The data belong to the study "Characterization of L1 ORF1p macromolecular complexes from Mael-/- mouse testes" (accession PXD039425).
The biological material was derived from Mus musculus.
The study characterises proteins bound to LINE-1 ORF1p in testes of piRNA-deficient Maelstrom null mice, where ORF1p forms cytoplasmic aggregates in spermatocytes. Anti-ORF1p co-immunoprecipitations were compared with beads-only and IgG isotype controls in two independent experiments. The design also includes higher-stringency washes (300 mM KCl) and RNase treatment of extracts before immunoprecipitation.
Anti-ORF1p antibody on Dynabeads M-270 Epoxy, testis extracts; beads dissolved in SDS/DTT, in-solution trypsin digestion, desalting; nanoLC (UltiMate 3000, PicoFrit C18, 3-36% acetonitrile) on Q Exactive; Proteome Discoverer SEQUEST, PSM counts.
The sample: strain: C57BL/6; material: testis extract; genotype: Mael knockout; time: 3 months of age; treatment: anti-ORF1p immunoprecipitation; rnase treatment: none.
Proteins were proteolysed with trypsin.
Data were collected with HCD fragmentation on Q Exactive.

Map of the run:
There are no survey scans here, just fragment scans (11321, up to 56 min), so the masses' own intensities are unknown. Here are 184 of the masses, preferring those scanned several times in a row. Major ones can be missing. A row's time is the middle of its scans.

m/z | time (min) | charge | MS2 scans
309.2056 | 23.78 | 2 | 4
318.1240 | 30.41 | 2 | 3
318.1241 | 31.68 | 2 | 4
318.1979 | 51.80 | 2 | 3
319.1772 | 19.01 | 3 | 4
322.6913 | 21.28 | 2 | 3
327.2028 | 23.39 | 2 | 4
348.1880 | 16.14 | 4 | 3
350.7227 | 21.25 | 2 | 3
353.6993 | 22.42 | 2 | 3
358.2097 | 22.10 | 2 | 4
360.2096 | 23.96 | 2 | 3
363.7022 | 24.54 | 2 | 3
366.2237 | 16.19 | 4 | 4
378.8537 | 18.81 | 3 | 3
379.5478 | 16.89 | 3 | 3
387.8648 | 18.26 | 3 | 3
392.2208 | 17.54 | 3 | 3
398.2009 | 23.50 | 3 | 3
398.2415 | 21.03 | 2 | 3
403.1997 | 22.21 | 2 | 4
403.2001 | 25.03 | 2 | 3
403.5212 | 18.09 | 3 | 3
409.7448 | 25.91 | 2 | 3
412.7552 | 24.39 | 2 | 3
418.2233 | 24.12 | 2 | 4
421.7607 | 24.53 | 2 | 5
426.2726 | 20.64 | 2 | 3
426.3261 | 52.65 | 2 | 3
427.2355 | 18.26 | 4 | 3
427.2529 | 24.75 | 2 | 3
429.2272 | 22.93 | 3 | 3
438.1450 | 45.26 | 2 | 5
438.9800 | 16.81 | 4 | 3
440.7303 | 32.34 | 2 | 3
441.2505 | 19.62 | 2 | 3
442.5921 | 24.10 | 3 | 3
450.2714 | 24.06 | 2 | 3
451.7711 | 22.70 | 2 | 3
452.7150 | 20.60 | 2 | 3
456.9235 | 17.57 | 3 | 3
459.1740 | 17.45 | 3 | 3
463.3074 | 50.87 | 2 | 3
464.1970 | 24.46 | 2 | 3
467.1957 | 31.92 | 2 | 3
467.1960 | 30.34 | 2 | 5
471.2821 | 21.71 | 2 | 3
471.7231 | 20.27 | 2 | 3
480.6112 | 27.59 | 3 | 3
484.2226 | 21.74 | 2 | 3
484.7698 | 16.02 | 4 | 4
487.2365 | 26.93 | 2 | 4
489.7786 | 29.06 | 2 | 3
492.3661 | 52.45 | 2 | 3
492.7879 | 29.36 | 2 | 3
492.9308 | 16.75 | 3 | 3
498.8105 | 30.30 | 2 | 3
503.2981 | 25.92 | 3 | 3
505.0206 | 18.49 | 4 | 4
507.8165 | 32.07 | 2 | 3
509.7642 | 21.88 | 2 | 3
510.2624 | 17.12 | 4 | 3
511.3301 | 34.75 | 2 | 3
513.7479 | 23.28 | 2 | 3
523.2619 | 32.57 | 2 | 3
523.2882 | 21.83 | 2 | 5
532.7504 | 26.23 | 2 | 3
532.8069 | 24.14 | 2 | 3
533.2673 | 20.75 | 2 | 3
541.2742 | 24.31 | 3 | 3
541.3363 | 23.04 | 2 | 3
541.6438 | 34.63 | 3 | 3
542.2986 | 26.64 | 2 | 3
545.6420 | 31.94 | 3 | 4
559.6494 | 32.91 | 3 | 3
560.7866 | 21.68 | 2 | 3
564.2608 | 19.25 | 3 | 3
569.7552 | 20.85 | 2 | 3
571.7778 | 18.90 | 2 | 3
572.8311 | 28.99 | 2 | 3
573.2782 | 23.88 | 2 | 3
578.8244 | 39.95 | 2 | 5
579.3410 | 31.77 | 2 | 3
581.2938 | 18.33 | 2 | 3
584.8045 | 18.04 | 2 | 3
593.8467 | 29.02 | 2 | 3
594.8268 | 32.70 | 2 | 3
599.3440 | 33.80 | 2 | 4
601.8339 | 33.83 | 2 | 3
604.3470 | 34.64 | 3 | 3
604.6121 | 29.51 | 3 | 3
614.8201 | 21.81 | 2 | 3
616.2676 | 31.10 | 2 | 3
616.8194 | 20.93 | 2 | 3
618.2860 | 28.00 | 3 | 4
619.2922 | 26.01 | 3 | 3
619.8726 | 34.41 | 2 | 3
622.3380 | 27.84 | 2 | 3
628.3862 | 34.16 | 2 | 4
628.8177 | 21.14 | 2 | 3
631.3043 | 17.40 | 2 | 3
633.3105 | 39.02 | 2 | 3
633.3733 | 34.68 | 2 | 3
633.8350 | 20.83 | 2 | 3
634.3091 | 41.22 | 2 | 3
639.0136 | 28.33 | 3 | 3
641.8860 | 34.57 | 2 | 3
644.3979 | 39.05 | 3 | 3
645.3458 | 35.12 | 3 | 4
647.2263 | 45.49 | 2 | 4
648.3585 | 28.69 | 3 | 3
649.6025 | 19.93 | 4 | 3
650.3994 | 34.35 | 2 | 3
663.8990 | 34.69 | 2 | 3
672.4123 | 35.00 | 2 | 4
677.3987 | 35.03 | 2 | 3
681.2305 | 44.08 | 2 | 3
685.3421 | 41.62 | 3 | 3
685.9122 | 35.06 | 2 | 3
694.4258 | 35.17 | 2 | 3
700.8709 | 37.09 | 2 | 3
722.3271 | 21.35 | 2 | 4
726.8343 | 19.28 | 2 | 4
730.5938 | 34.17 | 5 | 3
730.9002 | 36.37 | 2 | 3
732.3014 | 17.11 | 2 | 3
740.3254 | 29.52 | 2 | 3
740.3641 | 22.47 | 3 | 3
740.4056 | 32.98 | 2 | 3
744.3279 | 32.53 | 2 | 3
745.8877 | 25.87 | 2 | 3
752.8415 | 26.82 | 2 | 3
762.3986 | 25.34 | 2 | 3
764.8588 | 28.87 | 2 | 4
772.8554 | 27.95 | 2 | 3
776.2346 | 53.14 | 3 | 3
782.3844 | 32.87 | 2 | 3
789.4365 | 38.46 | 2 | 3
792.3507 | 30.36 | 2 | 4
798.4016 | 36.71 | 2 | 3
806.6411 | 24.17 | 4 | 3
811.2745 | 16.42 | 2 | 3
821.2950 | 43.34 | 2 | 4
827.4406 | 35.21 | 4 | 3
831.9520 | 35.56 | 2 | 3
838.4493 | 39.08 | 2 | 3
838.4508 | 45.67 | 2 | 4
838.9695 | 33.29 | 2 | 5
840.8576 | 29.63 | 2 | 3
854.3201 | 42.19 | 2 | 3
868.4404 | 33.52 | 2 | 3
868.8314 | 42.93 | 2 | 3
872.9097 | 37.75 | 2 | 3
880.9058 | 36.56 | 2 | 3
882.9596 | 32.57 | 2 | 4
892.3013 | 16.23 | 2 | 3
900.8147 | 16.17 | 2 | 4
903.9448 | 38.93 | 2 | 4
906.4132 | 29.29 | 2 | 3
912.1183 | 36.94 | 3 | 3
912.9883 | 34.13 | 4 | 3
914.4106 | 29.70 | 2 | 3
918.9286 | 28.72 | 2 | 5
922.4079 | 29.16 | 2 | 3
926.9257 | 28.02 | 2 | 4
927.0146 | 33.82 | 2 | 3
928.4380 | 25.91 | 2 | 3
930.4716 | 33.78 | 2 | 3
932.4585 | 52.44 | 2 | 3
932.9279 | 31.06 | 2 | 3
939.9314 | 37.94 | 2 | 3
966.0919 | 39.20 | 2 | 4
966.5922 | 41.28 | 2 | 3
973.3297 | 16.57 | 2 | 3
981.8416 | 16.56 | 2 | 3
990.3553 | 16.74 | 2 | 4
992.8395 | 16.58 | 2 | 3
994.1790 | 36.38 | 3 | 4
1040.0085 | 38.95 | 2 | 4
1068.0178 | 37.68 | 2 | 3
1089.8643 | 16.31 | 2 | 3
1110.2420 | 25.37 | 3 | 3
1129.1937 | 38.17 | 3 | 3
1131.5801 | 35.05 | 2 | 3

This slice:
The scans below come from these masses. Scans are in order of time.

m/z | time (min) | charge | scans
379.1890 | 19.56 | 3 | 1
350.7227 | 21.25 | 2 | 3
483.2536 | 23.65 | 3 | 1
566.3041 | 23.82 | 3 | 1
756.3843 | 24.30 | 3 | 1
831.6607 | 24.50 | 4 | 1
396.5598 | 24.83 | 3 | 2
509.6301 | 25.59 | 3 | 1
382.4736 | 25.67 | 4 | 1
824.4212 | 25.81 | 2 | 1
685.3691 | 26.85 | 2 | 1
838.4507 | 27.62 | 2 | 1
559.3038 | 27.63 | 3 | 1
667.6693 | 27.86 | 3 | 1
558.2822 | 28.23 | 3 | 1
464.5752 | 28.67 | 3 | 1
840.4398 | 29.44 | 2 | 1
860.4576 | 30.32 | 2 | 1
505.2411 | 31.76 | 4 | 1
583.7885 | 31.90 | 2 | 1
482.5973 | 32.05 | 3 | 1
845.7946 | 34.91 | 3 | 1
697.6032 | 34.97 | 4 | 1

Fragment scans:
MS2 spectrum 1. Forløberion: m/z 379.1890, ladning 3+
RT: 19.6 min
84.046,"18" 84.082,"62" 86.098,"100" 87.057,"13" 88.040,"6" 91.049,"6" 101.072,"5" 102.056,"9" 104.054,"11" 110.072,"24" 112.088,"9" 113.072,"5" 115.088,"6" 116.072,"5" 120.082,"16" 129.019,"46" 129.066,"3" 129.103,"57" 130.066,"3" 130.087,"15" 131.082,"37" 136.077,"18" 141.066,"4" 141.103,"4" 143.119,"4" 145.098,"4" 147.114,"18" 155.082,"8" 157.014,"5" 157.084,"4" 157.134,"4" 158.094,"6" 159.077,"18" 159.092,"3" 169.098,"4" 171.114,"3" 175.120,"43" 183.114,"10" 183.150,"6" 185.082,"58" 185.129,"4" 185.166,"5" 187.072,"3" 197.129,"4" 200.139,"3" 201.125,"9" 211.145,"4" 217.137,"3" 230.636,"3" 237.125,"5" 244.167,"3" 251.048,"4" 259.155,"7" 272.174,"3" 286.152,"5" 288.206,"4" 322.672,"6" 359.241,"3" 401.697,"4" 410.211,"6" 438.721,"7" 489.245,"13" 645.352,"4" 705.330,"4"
Fragment ions:
84.05  immonium E-H2O
88.04  immonium D
102.06  immonium E
112.09  immonium R-NH3
120.08  immonium F
131.08  a(2)
141.07  b(2)-H2O
158.09  y(1)-NH3
159.08  b(2)
175.12  y(1)
230.64  y(3)^2+
286.15  y(2)-H2O
401.70  y(6)-NH3^2+
410.21  y(6)^2+
438.72  y(7)^2+
489.25  y(8)^2+
705.33  y(5)-NH3
Match: SATGPFDRER (0.99)

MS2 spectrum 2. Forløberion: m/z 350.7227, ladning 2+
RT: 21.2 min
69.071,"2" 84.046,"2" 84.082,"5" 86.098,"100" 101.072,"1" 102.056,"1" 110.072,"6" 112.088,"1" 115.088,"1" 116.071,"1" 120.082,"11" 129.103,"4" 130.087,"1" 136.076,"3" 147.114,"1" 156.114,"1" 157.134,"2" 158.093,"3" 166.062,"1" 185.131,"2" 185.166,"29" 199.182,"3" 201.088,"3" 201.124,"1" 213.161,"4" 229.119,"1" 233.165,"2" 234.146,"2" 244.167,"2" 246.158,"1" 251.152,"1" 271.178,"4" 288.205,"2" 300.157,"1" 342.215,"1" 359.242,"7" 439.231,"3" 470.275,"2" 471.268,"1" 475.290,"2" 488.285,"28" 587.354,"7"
Fragment ions:
84.08  immonium K-NH3
86.10  immonium L/I
129.10  y(1)-H2O
130.09  y(1)-NH3
147.11  y(1)
244.17  y(2)
587.35  y(6)
Match: LGASKPK (0.80)

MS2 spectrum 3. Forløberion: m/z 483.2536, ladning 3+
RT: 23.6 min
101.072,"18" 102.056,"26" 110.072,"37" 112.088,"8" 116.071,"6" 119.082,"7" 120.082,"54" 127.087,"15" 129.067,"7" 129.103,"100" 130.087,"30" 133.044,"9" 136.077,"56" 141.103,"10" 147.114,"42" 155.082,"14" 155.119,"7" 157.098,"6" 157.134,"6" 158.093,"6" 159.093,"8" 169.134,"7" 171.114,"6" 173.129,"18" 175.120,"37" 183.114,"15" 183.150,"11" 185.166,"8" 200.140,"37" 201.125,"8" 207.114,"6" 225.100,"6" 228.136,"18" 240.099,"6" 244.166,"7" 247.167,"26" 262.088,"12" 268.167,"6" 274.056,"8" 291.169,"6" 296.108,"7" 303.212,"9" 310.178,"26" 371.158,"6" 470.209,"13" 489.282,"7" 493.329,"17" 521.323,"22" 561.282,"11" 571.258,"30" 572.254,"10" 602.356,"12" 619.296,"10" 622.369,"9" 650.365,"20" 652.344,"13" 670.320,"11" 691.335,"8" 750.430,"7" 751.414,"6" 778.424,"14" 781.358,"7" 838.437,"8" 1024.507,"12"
Fragment ions:
101.07  immonium Q
102.06  immonium E
112.09  immonium R-NH3
127.09  a(2)
129.10  y(1)-H2O
130.09  y(1)-NH3
133.04  immonium C(cam)
136.08  immonium Y
147.11  y(1)
155.08  b(2)
310.18  y(2)
470.21  y(3)
493.33  a(5)
521.32  b(5)
561.28  b(10)-NH3^2+
571.26  y(4)
622.37  a(6)
650.37  b(6)
670.32  y(5)
750.43  a(7)
778.42  b(7)
781.36  y(6)-NH3
Match: GPRPLEQVTC[+57.0215]YK (0.99)

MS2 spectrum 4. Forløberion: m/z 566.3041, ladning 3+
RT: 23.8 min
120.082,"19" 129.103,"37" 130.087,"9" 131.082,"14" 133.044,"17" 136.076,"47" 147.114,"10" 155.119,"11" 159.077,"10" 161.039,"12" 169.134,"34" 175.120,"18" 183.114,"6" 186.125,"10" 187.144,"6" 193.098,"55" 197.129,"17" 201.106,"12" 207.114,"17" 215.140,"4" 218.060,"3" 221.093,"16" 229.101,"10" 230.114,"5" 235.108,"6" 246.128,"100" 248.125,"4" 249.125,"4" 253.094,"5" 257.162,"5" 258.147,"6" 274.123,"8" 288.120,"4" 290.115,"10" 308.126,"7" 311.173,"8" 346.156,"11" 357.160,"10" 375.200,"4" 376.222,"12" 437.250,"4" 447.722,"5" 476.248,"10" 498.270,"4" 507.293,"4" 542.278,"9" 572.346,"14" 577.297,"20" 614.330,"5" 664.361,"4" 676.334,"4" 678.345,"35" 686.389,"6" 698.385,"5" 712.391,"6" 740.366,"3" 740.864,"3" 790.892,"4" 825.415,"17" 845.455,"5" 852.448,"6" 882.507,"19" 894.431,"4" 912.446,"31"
Fragment ions:
129.10  y(1)-H2O
130.09  y(1)-NH3
133.04  a(1)
147.11  y(1)
246.13  a(2)
257.16  y(2)-H2O
258.15  y(2)-NH3
274.12  b(2)
311.17  PVN internal
346.16  C[+57.0215]GK internal
357.16  PVC[+57.0215] internal
376.22  y(3)
447.72  b(8)-H2O^2+
507.29  PVNPV internal
542.28  PVC[+57.0215]GK internal
572.35  y(5)
614.33  y(11)^2+
686.39  y(6)
712.39  y(13)^2+
882.51  y(8)
894.43  b(8)-H2O
912.45  b(8)
Match: C[+57.0215]LPVC[+57.0215]GKPVNPVTQK (0.99)
Probably mixed in: GYSFTTTAER (2+), giving y(1) 175.12, b(2) 221.09, b(3) 308.13, y(3) 375.20, y(4) 476.25, y(5) 577.30, y(6) 678.35, y(7) 825.42

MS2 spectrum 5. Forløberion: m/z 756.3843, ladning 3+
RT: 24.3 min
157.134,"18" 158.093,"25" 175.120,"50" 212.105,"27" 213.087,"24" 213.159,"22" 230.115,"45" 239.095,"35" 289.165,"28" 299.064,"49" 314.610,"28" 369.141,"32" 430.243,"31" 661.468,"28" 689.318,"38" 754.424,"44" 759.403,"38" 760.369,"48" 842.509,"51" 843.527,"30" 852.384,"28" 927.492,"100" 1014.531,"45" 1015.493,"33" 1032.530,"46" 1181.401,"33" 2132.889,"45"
Fragment ions: -
Match: no peptide assigned

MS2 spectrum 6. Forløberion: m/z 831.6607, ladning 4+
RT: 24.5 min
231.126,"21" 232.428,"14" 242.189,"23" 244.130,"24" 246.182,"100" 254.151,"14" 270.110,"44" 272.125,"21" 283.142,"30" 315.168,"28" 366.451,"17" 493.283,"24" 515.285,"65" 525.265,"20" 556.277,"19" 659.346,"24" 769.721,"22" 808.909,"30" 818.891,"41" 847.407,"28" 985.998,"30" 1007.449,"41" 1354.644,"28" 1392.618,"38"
Fragment ions:
242.19  LK internal
244.13  b(3)
246.18  y(2)
270.11  PGD internal
272.13  AAE internal
283.14  PGQ internal
315.17  b(4)
515.29  y(5)
525.27  b(6)-H2O
808.91  b(15)^2+
818.89  y(16)^2+
1007.45  y(10)
1354.64  y(13)
Match: ATAAEVLKHQEETAHAPGQPLHC[+57.0215]STGSPGDVK (0.90)

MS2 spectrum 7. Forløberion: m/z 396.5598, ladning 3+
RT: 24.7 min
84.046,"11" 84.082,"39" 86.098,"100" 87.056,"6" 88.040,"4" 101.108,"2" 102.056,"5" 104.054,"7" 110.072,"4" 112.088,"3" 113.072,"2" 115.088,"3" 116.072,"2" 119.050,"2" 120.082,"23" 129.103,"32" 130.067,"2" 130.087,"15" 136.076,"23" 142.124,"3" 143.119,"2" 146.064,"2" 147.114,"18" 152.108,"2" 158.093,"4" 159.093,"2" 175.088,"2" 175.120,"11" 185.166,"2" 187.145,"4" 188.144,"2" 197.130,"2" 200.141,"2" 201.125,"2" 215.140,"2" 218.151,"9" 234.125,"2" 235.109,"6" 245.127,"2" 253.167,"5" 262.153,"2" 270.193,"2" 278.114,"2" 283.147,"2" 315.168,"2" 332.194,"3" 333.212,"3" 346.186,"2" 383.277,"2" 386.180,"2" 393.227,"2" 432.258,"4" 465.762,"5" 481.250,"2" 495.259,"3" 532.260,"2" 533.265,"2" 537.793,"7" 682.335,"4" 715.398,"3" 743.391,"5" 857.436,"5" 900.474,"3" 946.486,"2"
Fragment ions:
84.08  immonium K-NH3
86.10  immonium L/I
87.06  immonium N
88.04  immonium D
101.11  immonium K
112.09  immonium R-NH3
158.09  y(1)-NH3
175.12  y(1)
270.19  y(2)-H2O
346.19  y(5)^2+
393.23  b(7)^2+
481.25  y(8)^2+
537.79  y(9)^2+
900.47  b(8)
Match: ILVGNKC[+57.0215]DLR (0.80) / LSLPSVSATNAK (0.05)
Another sequence also explains some of the peaks.

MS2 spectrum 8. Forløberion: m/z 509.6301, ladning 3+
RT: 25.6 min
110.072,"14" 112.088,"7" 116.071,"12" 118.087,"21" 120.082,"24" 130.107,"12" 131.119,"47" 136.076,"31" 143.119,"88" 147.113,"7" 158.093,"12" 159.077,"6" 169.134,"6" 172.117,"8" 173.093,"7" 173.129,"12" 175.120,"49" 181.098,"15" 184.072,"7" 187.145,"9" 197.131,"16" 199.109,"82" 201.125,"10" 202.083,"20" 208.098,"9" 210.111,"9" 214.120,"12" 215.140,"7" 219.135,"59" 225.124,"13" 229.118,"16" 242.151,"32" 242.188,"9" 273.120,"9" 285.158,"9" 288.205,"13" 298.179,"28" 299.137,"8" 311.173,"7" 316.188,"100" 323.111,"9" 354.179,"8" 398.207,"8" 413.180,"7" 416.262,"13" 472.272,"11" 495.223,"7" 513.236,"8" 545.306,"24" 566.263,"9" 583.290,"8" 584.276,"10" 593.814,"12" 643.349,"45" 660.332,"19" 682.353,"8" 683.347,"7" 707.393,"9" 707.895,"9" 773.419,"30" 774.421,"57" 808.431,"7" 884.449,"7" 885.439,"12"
Fragment ions:
112.09  immonium R-NH3
158.09  y(1)-NH3
175.12  y(1)
242.19  b(2)
416.26  y(3)
472.27  y(7)^2+
545.31  y(4)
593.81  y(9)^2+
643.35  y(10)^2+
707.39  y(11)^2+
707.90  y(11)^2+ isotope
Match: LKVNELREELQR (0.99)

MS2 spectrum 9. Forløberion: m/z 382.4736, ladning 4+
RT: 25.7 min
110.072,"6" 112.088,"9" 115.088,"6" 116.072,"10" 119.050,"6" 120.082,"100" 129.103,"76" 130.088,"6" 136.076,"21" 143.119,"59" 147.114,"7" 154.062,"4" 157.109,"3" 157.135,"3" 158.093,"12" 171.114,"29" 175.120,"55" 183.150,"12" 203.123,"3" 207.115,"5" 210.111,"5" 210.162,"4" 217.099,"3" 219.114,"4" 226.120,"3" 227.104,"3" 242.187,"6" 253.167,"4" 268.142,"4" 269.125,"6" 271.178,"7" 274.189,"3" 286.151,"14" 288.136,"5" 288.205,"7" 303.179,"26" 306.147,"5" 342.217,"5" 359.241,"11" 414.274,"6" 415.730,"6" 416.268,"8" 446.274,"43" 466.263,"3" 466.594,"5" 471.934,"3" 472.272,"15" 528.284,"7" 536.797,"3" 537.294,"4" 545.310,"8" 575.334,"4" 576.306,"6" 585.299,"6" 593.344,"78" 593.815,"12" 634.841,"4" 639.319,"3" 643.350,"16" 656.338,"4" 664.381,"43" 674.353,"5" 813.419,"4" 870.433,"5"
The same neutral mass as scan 8, at another charge and at about the same time. Recurring here: scan 8's b(2), y(1), y(3), y(4), y(7)^2+, y(9)^2+ and y(10)^2+.
Fragment ions:
112.09  immonium R-NH3
157.11  y(1)-H2O
158.09  y(1)-NH3
175.12  y(1)
242.19  b(2)
286.15  y(2)-NH3
303.18  y(2)
342.22  KVN internal
415.73  y(6)^2+
416.27  y(3)
471.93  y(11)^3+
472.27  y(7)^2+
528.28  y(4)-NH3
536.80  y(8)^2+
537.29  y(8)^2+ isotope
545.31  y(4)
585.30  y(9)-NH3^2+
593.82  y(9)^2+
634.84  y(10)-NH3^2+
643.35  y(10)^2+
656.34  y(5)-H2O
674.35  y(5)
813.42  y(6)-NH3
Match: LKVNELREELQR (0.99)

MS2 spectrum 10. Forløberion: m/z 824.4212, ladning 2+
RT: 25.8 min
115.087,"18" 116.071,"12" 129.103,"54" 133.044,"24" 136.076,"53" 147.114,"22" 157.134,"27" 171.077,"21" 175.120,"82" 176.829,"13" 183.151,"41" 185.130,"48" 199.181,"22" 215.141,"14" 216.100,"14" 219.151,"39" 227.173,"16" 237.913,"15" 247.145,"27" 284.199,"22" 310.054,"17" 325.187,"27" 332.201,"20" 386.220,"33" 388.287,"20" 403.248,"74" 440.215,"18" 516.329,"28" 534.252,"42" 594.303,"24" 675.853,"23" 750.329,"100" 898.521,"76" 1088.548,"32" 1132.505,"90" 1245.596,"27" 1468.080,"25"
Fragment ions:
133.04  immonium C(cam)
175.12  y(1)
219.15  a(2)
247.15  b(2)
386.22  b(3)-NH3
403.25  b(3)
516.33  b(4)
534.25  y(4)
750.33  y(6)
898.52  b(8)
1132.51  y(10)
1245.60  y(11)
Match: FVRLPVADSEAC[+57.0215]QR (0.90)

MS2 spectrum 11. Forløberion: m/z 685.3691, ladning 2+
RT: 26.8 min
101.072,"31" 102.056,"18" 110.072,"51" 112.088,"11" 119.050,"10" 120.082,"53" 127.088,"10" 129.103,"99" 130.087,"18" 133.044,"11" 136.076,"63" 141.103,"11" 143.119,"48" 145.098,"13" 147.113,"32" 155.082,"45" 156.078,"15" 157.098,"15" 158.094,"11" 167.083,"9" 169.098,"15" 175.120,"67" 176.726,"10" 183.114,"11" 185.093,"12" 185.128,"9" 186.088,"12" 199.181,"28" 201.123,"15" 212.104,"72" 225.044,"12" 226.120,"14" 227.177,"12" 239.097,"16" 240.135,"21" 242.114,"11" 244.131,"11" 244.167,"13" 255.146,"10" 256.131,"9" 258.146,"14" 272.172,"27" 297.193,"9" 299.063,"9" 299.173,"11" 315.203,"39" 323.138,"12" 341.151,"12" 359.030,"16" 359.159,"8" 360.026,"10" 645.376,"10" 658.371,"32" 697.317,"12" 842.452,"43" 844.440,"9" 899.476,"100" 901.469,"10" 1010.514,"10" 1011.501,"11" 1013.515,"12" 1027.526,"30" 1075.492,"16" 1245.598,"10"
Fragment ions:
101.07  immonium Q
112.09  immonium R-NH3
120.08  immonium F
145.10  a(2)
155.08  b(2)-H2O
158.09  y(1)-NH3
175.12  y(1)
212.10  b(3)-H2O
240.14  PAA internal
242.11  GPS internal
255.15  y(2)-NH3
256.13  SPA internal
272.17  y(2)
299.17  GLQ internal
658.37  y(6)
842.45  y(8)
899.48  y(9)
1010.51  y(10)-NH3
1027.53  y(10)
Match: ATGLQGPSPAAFPR (0.90)

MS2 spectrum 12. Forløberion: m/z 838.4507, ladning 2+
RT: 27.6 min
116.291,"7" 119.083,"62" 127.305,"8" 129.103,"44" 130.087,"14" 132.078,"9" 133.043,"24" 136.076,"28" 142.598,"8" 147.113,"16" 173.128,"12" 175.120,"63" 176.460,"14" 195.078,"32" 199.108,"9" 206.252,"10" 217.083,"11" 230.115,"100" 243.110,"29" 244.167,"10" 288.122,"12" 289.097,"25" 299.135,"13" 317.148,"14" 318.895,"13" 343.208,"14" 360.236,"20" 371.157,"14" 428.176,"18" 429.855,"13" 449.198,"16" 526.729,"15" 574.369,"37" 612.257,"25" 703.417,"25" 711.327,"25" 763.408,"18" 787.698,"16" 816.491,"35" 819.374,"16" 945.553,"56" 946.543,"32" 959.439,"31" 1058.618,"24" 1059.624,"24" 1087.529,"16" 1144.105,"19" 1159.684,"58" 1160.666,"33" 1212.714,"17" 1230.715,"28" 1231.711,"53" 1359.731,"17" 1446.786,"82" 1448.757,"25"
Fragment ions:
175.12  y(1)
217.08  SE internal
230.12  b(2)
288.12  SEA internal
299.14  b(3)-H2O
317.15  b(3)
343.21  y(3)-NH3
360.24  y(3)
428.18  b(4)-H2O
574.37  y(5)
703.42  y(6)
816.49  y(7)
945.55  y(8)
1058.62  y(9)
1059.62  y(9) isotope
1159.68  y(10)
1212.71  y(11)-H2O
1230.72  y(11)
1359.73  y(12)
1446.79  y(13)
Match: TQSEATLEIETLGKR (0.99)

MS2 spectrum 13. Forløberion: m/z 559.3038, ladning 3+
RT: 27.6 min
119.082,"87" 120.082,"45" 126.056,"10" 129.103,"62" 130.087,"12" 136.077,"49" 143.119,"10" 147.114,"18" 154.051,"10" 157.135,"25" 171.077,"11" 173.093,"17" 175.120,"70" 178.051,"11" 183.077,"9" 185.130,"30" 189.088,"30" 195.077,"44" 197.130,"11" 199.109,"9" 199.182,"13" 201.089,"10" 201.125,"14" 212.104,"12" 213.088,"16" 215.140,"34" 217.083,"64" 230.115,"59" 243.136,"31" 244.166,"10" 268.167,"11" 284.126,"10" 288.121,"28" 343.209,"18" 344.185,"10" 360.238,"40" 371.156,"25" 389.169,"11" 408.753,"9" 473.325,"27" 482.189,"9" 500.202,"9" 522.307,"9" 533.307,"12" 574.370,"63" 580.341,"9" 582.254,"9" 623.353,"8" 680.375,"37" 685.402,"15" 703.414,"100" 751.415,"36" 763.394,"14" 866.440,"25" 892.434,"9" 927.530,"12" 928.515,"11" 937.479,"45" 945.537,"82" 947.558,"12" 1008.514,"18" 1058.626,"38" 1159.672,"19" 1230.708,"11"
Same neutral mass as scan 12, at another charge and at about the same time. Recurring here: scan 12's y(1), y(3), y(5), y(6), y(8), y(9), y(10) and y(11).
Fragment ions:
173.09  AT internal
175.12  y(1)
183.08  EA-H2O internal
189.09  SE-CO internal
197.13  TL-H2O internal
201.09  EA internal
212.10  b(2)-H2O
213.09  b(2)-NH3
215.14  TL internal
217.08  SE internal
230.12  b(2)
243.14  LE internal
288.12  SEA internal
343.21  y(3)-NH3
344.19  TLE internal
360.24  y(3)
389.17  SEAT internal
408.75  y(7)^2+
473.33  y(4)
500.20  b(5)-NH3
574.37  y(5)
580.34  y(10)^2+
680.38  y(12)^2+
685.40  y(6)-H2O
703.41  y(6)
927.53  y(8)-H2O
928.52  y(8)-NH3
945.54  y(8)
1058.63  y(9)
1159.67  y(10)
1230.71  y(11)
Match: TQSEATLEIETLGKR (0.99)

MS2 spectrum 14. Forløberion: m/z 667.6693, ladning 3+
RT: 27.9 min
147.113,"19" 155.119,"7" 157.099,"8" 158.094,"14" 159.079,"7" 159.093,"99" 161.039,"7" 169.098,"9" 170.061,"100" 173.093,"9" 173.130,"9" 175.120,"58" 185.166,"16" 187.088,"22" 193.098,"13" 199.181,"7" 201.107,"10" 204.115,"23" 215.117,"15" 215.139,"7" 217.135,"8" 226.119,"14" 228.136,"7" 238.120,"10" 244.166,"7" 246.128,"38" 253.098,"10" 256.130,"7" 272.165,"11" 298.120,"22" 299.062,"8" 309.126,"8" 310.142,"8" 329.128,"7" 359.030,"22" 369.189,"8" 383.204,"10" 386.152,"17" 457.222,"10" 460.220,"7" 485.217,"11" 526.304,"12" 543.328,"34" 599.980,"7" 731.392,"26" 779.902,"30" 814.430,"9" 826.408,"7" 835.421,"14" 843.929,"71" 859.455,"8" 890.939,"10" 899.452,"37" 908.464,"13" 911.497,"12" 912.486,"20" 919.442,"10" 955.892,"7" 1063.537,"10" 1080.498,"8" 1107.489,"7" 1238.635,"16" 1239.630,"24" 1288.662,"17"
Fragment ions:
158.09  y(1)-NH3
159.08  SA internal
159.09  immonium W
175.12  y(1)
226.12  PQ internal
238.12  PSA-H2O internal
256.13  PSA internal
272.17  y(5)^2+
298.12  b(2)-NH3
526.30  y(5)-NH3
543.33  y(5)
731.39  y(7)
779.90  y(15)^2+
835.42  y(16)-NH3^2+
843.93  y(16)^2+
859.46  y(8)
899.45  y(17)-NH3^2+
1063.54  y(10)
1288.66  y(12)
Match: WQQGGRPQGFQGMPSALR (0.90)

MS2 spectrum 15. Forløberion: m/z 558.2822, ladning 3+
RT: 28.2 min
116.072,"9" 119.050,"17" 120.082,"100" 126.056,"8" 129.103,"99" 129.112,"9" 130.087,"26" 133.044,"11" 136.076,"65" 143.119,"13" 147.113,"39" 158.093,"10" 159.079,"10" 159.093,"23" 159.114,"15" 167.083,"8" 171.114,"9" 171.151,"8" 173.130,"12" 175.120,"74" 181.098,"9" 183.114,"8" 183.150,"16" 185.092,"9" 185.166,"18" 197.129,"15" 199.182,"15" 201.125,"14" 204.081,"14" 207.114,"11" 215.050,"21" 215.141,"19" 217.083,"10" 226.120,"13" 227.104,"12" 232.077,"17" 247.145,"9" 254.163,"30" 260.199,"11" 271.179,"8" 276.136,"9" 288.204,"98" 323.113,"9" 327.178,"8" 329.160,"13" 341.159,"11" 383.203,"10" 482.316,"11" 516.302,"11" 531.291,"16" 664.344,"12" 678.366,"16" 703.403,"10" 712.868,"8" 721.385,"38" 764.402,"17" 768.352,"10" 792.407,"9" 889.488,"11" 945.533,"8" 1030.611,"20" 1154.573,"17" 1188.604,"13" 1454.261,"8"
Fragment ions:
120.08  immonium F
133.04  immonium C(cam)
158.09  y(1)-NH3
175.12  y(1)
204.08  a(2)
232.08  b(2)
271.18  y(2)-NH3
288.20  y(2)
383.20  RPE internal
531.29  y(4)
664.34  y(11)-NH3^2+
678.37  y(5)
712.87  y(12)-NH3^2+
721.39  y(12)^2+
768.35  b(7)
792.41  y(6)
1188.60  y(10)
Match: AC[+57.0215]PRPEGLNFQDLR (0.99)

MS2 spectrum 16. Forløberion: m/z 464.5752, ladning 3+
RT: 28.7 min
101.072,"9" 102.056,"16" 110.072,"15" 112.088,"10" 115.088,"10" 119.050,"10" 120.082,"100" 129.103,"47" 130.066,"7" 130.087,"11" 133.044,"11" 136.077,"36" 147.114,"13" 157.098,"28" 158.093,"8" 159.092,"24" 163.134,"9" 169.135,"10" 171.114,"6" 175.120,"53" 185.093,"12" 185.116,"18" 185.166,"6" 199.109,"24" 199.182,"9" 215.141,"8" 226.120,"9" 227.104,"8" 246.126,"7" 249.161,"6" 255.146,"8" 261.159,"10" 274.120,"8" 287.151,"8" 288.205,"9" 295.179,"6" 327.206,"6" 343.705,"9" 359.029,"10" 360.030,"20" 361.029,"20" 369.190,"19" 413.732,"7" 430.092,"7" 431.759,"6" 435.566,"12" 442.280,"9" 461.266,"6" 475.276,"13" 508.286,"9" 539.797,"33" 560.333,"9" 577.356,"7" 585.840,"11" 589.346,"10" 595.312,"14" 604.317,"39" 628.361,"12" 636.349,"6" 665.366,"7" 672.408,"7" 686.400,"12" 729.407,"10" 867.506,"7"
Fragment ions:
102.06  immonium E
112.09  immonium R-NH3
120.08  immonium F
157.10  a(2)
158.09  y(1)-NH3
159.09  immonium W
175.12  y(1)
185.09  b(2)
431.76  y(6)^2+
435.57  y(10)^3+
461.27  y(3)-NH3
475.28  y(7)^2+
539.80  y(8)^2+
560.33  y(4)-NH3
577.36  y(4)
595.31  y(9)-H2O^2+
604.32  y(9)^2+
Match: SPEESWVVFRR (0.99)

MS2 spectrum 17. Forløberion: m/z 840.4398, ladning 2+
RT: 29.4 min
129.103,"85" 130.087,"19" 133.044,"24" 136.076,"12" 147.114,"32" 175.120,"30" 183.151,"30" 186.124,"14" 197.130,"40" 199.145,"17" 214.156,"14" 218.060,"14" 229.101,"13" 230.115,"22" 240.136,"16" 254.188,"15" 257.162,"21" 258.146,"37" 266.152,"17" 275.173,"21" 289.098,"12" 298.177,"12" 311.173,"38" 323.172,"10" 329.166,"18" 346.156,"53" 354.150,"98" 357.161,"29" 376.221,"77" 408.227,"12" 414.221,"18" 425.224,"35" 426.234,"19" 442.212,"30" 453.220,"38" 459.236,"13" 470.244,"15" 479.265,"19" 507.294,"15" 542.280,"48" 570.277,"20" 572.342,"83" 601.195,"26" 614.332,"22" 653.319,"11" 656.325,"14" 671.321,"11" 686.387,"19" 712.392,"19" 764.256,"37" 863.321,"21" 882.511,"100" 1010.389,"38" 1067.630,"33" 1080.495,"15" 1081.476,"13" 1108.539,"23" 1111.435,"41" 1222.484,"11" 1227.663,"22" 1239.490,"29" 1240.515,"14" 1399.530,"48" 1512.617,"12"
Against scan 4, the neutral mass is about 17.03 Da lighter. Recurring here: scan 4's y(1), y(3), y(5), y(6), y(8), y(11)^2+ and y(13)^2+.
Fragment ions:
129.10  y(1)-H2O
130.09  y(1)-NH3
133.04  immonium C(cam)
147.11  y(1)
229.10  a(2)
257.16  y(2)-H2O
258.15  y(2)-NH3
275.17  y(2)
298.18  PVT internal
311.17  PVN internal
346.16  C[+57.0215]GK internal
354.15  b(3)
357.16  PVC[+57.0215] internal
376.22  y(3)
408.23  PVNP internal
425.22  a(4)
426.23  PVTQ internal
453.22  b(4)
470.24  LPVC[+57.0215] internal
507.29  PVNPV internal
542.28  PVC[+57.0215]GK internal
572.34  y(5)
614.33  y(11)^2+
686.39  y(6)
712.39  y(13)^2+
882.51  y(8)
1067.63  y(10)
1108.54  b(10)
1227.66  y(11)
Match: C[+39.9949]LPVC[+57.0215]GKPVNPVTQK (0.75)

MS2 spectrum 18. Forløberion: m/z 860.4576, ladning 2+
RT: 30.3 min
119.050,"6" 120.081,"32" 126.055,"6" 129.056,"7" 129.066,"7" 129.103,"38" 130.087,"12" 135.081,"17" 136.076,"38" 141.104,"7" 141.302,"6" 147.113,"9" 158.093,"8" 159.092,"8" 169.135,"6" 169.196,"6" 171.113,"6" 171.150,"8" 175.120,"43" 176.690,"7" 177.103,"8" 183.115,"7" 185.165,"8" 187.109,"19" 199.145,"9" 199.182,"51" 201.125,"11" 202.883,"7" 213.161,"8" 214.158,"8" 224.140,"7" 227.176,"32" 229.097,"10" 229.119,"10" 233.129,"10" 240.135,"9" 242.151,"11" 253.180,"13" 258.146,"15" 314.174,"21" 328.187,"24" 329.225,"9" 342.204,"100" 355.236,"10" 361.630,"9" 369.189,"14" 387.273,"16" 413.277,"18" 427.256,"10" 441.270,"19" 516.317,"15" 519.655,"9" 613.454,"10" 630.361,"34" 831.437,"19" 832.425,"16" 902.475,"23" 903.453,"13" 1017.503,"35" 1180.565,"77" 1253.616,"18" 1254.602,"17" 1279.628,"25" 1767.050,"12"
Fragment ions: -
Match: unknown

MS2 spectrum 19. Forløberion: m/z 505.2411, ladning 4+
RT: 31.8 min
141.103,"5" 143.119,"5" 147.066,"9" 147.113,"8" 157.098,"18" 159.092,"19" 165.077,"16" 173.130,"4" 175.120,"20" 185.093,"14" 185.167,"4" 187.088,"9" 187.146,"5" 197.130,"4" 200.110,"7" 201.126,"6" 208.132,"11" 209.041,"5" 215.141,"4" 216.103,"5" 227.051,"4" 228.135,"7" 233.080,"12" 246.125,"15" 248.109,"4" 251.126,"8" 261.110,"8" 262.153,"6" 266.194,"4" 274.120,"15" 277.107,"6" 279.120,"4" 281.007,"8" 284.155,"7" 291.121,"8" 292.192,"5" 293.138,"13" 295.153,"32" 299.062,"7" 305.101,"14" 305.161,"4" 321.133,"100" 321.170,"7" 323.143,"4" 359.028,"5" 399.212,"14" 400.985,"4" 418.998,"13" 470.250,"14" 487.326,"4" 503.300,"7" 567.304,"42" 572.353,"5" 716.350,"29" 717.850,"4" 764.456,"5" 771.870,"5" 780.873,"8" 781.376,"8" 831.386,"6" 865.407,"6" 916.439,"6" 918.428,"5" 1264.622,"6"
Fragment ions:
157.10  a(2)
159.09  immonium W
175.12  y(1)
185.09  b(2)
200.11  y(3)^2+
262.15  y(2)
284.16  y(5)^2+
399.21  y(3)
470.25  y(4)
567.30  y(5)
716.35  y(11)^2+
771.87  y(12)-H2O^2+
780.87  y(12)^2+
781.38  y(12)^2+ isotope
865.41  y(13)-NH3^2+
916.44  y(7)
Match: SPSWEPFRDWYPAHSR (0.99)

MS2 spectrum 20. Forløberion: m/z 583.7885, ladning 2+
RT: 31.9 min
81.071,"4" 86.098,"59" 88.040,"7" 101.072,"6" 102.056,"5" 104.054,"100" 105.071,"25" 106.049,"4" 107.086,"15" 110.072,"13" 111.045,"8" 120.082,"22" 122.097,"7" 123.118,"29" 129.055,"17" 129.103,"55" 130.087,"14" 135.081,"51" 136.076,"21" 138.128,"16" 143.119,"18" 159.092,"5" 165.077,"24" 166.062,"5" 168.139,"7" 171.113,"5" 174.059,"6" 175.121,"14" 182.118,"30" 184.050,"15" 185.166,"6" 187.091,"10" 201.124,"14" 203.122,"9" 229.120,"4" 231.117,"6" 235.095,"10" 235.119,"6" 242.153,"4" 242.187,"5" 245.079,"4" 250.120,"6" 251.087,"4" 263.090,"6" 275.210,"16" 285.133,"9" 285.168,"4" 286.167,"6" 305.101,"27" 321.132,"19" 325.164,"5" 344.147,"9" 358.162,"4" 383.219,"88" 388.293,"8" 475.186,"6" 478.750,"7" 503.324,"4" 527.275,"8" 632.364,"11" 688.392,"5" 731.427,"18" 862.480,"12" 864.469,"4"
Fragment ions:
86.10  immonium L/I
88.04  immonium D
102.06  immonium E
104.05  immonium M
129.10  y(1)-H2O
130.09  y(1)-NH3
174.06  b(1)
275.21  y(2)
305.10  b(2)
344.15  VED internal
358.16  EDI internal
388.29  y(3)
475.19  MVED internal
503.32  y(4)
632.36  y(5)
731.43  y(6)
862.48  y(7)
Match: [+42.0106]-MMMVEDIKK (0.99)

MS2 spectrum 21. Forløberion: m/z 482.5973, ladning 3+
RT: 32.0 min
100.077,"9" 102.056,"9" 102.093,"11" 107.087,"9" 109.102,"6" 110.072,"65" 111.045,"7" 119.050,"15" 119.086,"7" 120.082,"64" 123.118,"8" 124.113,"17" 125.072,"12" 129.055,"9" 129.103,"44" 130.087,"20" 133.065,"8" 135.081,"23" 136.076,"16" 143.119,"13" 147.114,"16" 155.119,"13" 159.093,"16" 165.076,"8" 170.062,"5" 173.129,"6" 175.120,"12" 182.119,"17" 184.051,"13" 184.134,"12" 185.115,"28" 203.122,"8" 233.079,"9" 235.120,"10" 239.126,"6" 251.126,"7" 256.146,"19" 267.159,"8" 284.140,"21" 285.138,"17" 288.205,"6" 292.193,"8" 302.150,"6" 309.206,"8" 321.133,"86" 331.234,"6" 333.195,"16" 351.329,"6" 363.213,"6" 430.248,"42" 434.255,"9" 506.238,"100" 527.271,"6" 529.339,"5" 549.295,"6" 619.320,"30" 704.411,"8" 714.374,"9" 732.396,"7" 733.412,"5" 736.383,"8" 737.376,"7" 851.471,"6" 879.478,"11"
Fragment ions:
110.07  immonium H
120.08  immonium F
129.10  y(1)-H2O
130.09  y(1)-NH3
147.11  y(1)
159.09  immonium W
333.20  y(2)
363.21  a(3)
430.25  y(3)
506.24  b(4)
549.30  y(4)-H2O
619.32  b(5)
714.37  y(5)
879.48  b(7)
Match: RFSDIIFHPWK (0.99)

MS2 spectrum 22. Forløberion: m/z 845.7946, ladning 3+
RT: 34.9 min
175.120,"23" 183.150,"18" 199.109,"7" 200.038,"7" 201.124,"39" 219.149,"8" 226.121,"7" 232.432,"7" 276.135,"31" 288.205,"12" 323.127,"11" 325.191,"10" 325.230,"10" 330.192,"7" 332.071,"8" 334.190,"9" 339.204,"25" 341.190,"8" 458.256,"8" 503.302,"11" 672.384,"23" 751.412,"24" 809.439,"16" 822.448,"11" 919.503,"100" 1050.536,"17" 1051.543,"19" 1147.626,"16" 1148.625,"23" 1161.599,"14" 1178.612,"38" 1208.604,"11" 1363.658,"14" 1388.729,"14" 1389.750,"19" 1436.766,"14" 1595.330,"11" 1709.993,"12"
Fragment ions:
175.12  y(1)
201.12  b(2)
226.12  QP internal
276.14  FQ internal
325.19  QPV internal
334.19  PVH internal
339.20  PIQ internal
503.30  y(4)
672.38  b(6)
751.41  y(6)
809.44  b(7)
822.45  y(7)
919.50  y(8)
1050.54  y(9)
1051.54  y(9) isotope
1147.63  b(10)
1178.61  y(10)
1388.73  y(12)
Match: TVFQPVHPIQPIQMPAFTTVQR (0.99)

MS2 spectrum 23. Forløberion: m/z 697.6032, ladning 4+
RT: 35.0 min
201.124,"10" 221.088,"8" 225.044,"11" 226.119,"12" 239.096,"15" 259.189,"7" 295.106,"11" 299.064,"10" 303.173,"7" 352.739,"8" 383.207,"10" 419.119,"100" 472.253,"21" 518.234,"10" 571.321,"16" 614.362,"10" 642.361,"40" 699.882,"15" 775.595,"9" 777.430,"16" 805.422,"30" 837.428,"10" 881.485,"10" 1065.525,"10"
Fragment ions:
226.12  PAG internal
472.25  b(4)
571.32  b(5)
614.36  a(6)
642.36  b(6)
777.43  a(7)
805.42  b(7)
837.43  y(7)
1065.53  y(9)
Match: VRTDVAYPAGFMDVISIDKSGENFR (0.90)

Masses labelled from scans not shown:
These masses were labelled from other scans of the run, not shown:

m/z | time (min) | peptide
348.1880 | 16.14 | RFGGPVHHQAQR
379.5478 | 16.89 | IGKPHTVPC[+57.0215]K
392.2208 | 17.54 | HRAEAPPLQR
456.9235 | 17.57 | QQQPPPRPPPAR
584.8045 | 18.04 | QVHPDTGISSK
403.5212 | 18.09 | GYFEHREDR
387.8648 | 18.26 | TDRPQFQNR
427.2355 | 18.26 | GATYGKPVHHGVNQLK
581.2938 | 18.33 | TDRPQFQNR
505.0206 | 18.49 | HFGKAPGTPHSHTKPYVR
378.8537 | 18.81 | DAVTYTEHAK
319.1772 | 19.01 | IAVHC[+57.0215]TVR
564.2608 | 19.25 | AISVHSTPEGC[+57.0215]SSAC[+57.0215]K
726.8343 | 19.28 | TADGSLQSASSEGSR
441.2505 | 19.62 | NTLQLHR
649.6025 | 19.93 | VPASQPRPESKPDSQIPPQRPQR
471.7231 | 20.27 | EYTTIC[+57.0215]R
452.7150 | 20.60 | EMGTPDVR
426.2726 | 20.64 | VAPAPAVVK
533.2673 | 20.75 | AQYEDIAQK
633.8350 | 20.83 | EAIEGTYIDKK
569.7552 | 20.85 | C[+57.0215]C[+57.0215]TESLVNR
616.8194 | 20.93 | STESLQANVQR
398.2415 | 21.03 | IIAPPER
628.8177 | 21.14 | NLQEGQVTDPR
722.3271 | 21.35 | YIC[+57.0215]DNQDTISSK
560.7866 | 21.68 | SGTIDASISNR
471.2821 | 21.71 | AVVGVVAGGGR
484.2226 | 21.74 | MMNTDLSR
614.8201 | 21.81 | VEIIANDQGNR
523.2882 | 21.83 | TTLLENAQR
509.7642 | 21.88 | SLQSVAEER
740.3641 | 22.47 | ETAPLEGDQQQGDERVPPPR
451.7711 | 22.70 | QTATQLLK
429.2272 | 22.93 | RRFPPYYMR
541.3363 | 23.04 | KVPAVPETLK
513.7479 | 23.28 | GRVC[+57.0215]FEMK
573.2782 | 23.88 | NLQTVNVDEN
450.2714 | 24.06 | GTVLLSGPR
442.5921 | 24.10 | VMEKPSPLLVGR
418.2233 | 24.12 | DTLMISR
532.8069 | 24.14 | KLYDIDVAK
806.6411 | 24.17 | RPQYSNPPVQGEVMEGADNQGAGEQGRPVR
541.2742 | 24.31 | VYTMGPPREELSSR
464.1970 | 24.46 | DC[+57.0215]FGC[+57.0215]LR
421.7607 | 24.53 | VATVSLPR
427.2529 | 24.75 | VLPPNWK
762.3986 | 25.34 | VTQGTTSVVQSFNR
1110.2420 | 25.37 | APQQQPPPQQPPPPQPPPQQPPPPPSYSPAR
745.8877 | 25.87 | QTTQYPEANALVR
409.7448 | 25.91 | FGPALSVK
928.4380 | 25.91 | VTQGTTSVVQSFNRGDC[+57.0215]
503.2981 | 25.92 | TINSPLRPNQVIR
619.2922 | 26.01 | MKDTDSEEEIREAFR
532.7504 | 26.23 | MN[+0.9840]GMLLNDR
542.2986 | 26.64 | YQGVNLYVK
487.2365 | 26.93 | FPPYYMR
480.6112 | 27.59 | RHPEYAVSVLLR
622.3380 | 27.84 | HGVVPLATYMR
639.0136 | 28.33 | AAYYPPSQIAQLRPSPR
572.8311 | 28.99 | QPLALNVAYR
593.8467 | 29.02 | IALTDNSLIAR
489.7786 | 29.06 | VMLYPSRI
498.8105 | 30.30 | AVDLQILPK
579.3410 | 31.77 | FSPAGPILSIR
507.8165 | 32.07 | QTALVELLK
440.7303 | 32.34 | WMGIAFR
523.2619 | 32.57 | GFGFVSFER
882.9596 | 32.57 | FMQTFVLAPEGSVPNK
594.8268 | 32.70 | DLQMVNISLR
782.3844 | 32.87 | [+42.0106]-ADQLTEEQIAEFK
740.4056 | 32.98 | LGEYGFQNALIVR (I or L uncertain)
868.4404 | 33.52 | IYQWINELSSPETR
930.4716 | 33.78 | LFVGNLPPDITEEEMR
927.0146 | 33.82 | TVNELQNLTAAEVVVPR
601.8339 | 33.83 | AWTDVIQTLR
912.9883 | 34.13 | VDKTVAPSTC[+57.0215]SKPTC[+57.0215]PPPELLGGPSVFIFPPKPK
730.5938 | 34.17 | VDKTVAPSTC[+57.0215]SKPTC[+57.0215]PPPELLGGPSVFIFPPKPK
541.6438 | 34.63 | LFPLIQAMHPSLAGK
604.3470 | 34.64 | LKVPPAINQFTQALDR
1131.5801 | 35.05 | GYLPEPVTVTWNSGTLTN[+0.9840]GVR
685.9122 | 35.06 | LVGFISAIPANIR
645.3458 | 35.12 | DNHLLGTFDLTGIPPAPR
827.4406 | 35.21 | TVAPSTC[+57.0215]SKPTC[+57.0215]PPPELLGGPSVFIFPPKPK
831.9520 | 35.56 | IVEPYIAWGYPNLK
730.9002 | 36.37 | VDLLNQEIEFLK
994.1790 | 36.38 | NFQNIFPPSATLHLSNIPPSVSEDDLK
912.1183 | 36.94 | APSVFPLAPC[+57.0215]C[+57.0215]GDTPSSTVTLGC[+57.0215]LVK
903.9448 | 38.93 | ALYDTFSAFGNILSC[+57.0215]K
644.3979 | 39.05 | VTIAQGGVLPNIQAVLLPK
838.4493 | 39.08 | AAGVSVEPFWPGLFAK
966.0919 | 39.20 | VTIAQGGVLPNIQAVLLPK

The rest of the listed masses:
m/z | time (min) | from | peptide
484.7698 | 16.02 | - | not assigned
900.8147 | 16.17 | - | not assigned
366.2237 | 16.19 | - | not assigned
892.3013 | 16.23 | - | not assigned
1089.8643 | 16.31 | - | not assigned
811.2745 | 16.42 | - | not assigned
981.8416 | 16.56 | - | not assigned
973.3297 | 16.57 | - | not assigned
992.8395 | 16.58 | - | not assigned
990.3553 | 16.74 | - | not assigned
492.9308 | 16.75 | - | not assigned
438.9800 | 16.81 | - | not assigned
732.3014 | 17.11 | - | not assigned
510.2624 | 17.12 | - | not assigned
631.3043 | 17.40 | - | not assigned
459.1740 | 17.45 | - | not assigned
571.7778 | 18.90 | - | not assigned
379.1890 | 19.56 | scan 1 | SATGPFDRER
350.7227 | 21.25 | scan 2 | LGASKPK (uncertain)
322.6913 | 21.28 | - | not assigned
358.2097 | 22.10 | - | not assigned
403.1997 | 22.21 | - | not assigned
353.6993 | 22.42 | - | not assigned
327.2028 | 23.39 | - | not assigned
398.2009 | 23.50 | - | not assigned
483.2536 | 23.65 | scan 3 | GPRPLEQVTC[+57.0215]YK
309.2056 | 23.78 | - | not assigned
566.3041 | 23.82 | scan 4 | C[+57.0215]LPVC[+57.0215]GKPVNPVTQK
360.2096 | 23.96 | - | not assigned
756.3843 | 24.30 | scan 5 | not assigned
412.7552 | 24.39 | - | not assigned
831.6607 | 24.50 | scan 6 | ATAAEVLKHQEETAHAPGQPLHC[+57.0215]STGSPGDVK
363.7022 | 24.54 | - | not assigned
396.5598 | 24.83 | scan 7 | ILVGNKC[+57.0215]DLR (uncertain)
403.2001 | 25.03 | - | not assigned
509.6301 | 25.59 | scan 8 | LKVNELREELQR
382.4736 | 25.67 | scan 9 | LKVNELREELQR
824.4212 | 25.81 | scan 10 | FVRLPVADSEAC[+57.0215]QR
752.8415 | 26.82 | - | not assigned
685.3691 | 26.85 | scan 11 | ATGLQGPSPAAFPR
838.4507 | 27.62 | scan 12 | TQSEATLEIETLGKR
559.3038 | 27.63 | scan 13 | TQSEATLEIETLGKR
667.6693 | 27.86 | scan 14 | WQQGGRPQGFQGMPSALR
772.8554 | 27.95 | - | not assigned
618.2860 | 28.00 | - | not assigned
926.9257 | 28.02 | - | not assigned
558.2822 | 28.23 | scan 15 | AC[+57.0215]PRPEGLNFQDLR
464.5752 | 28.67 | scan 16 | SPEESWVVFRR
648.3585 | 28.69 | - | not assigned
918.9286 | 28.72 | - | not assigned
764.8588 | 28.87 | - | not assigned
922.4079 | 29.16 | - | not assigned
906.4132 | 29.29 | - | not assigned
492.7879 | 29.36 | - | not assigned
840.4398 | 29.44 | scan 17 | C[+39.9949]LPVC[+57.0215]GKPVNPVTQK (uncertain)
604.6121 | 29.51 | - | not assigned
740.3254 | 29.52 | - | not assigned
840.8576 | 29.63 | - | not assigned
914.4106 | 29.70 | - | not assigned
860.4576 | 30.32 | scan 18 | not assigned
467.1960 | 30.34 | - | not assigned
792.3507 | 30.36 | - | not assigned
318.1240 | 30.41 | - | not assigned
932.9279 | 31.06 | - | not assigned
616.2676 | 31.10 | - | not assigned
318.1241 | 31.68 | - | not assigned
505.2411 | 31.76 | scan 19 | SPSWEPFRDWYPAHSR
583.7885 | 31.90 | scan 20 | [+42.0106]-MMMVEDIKK
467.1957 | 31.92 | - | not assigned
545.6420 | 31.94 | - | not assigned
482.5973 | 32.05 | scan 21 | RFSDIIFHPWK
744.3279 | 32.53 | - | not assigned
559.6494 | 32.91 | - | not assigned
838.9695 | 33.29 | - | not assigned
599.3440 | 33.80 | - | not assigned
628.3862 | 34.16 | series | probably an ethoxylated polymer, one of a series 44.026 Da apart in neutral mass
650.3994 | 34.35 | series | probably an ethoxylated polymer, one of a series 44.026 Da apart in neutral mass
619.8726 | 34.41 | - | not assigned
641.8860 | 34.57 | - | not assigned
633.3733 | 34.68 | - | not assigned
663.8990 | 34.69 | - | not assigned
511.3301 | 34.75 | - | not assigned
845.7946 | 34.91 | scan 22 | TVFQPVHPIQPIQMPAFTTVQR
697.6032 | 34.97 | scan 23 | VRTDVAYPAGFMDVISIDKSGENFR
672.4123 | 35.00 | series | probably an ethoxylated polymer, one of a series 44.026 Da apart in neutral mass
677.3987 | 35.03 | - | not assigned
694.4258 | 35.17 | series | probably an ethoxylated polymer, one of a series 44.026 Da apart in neutral mass
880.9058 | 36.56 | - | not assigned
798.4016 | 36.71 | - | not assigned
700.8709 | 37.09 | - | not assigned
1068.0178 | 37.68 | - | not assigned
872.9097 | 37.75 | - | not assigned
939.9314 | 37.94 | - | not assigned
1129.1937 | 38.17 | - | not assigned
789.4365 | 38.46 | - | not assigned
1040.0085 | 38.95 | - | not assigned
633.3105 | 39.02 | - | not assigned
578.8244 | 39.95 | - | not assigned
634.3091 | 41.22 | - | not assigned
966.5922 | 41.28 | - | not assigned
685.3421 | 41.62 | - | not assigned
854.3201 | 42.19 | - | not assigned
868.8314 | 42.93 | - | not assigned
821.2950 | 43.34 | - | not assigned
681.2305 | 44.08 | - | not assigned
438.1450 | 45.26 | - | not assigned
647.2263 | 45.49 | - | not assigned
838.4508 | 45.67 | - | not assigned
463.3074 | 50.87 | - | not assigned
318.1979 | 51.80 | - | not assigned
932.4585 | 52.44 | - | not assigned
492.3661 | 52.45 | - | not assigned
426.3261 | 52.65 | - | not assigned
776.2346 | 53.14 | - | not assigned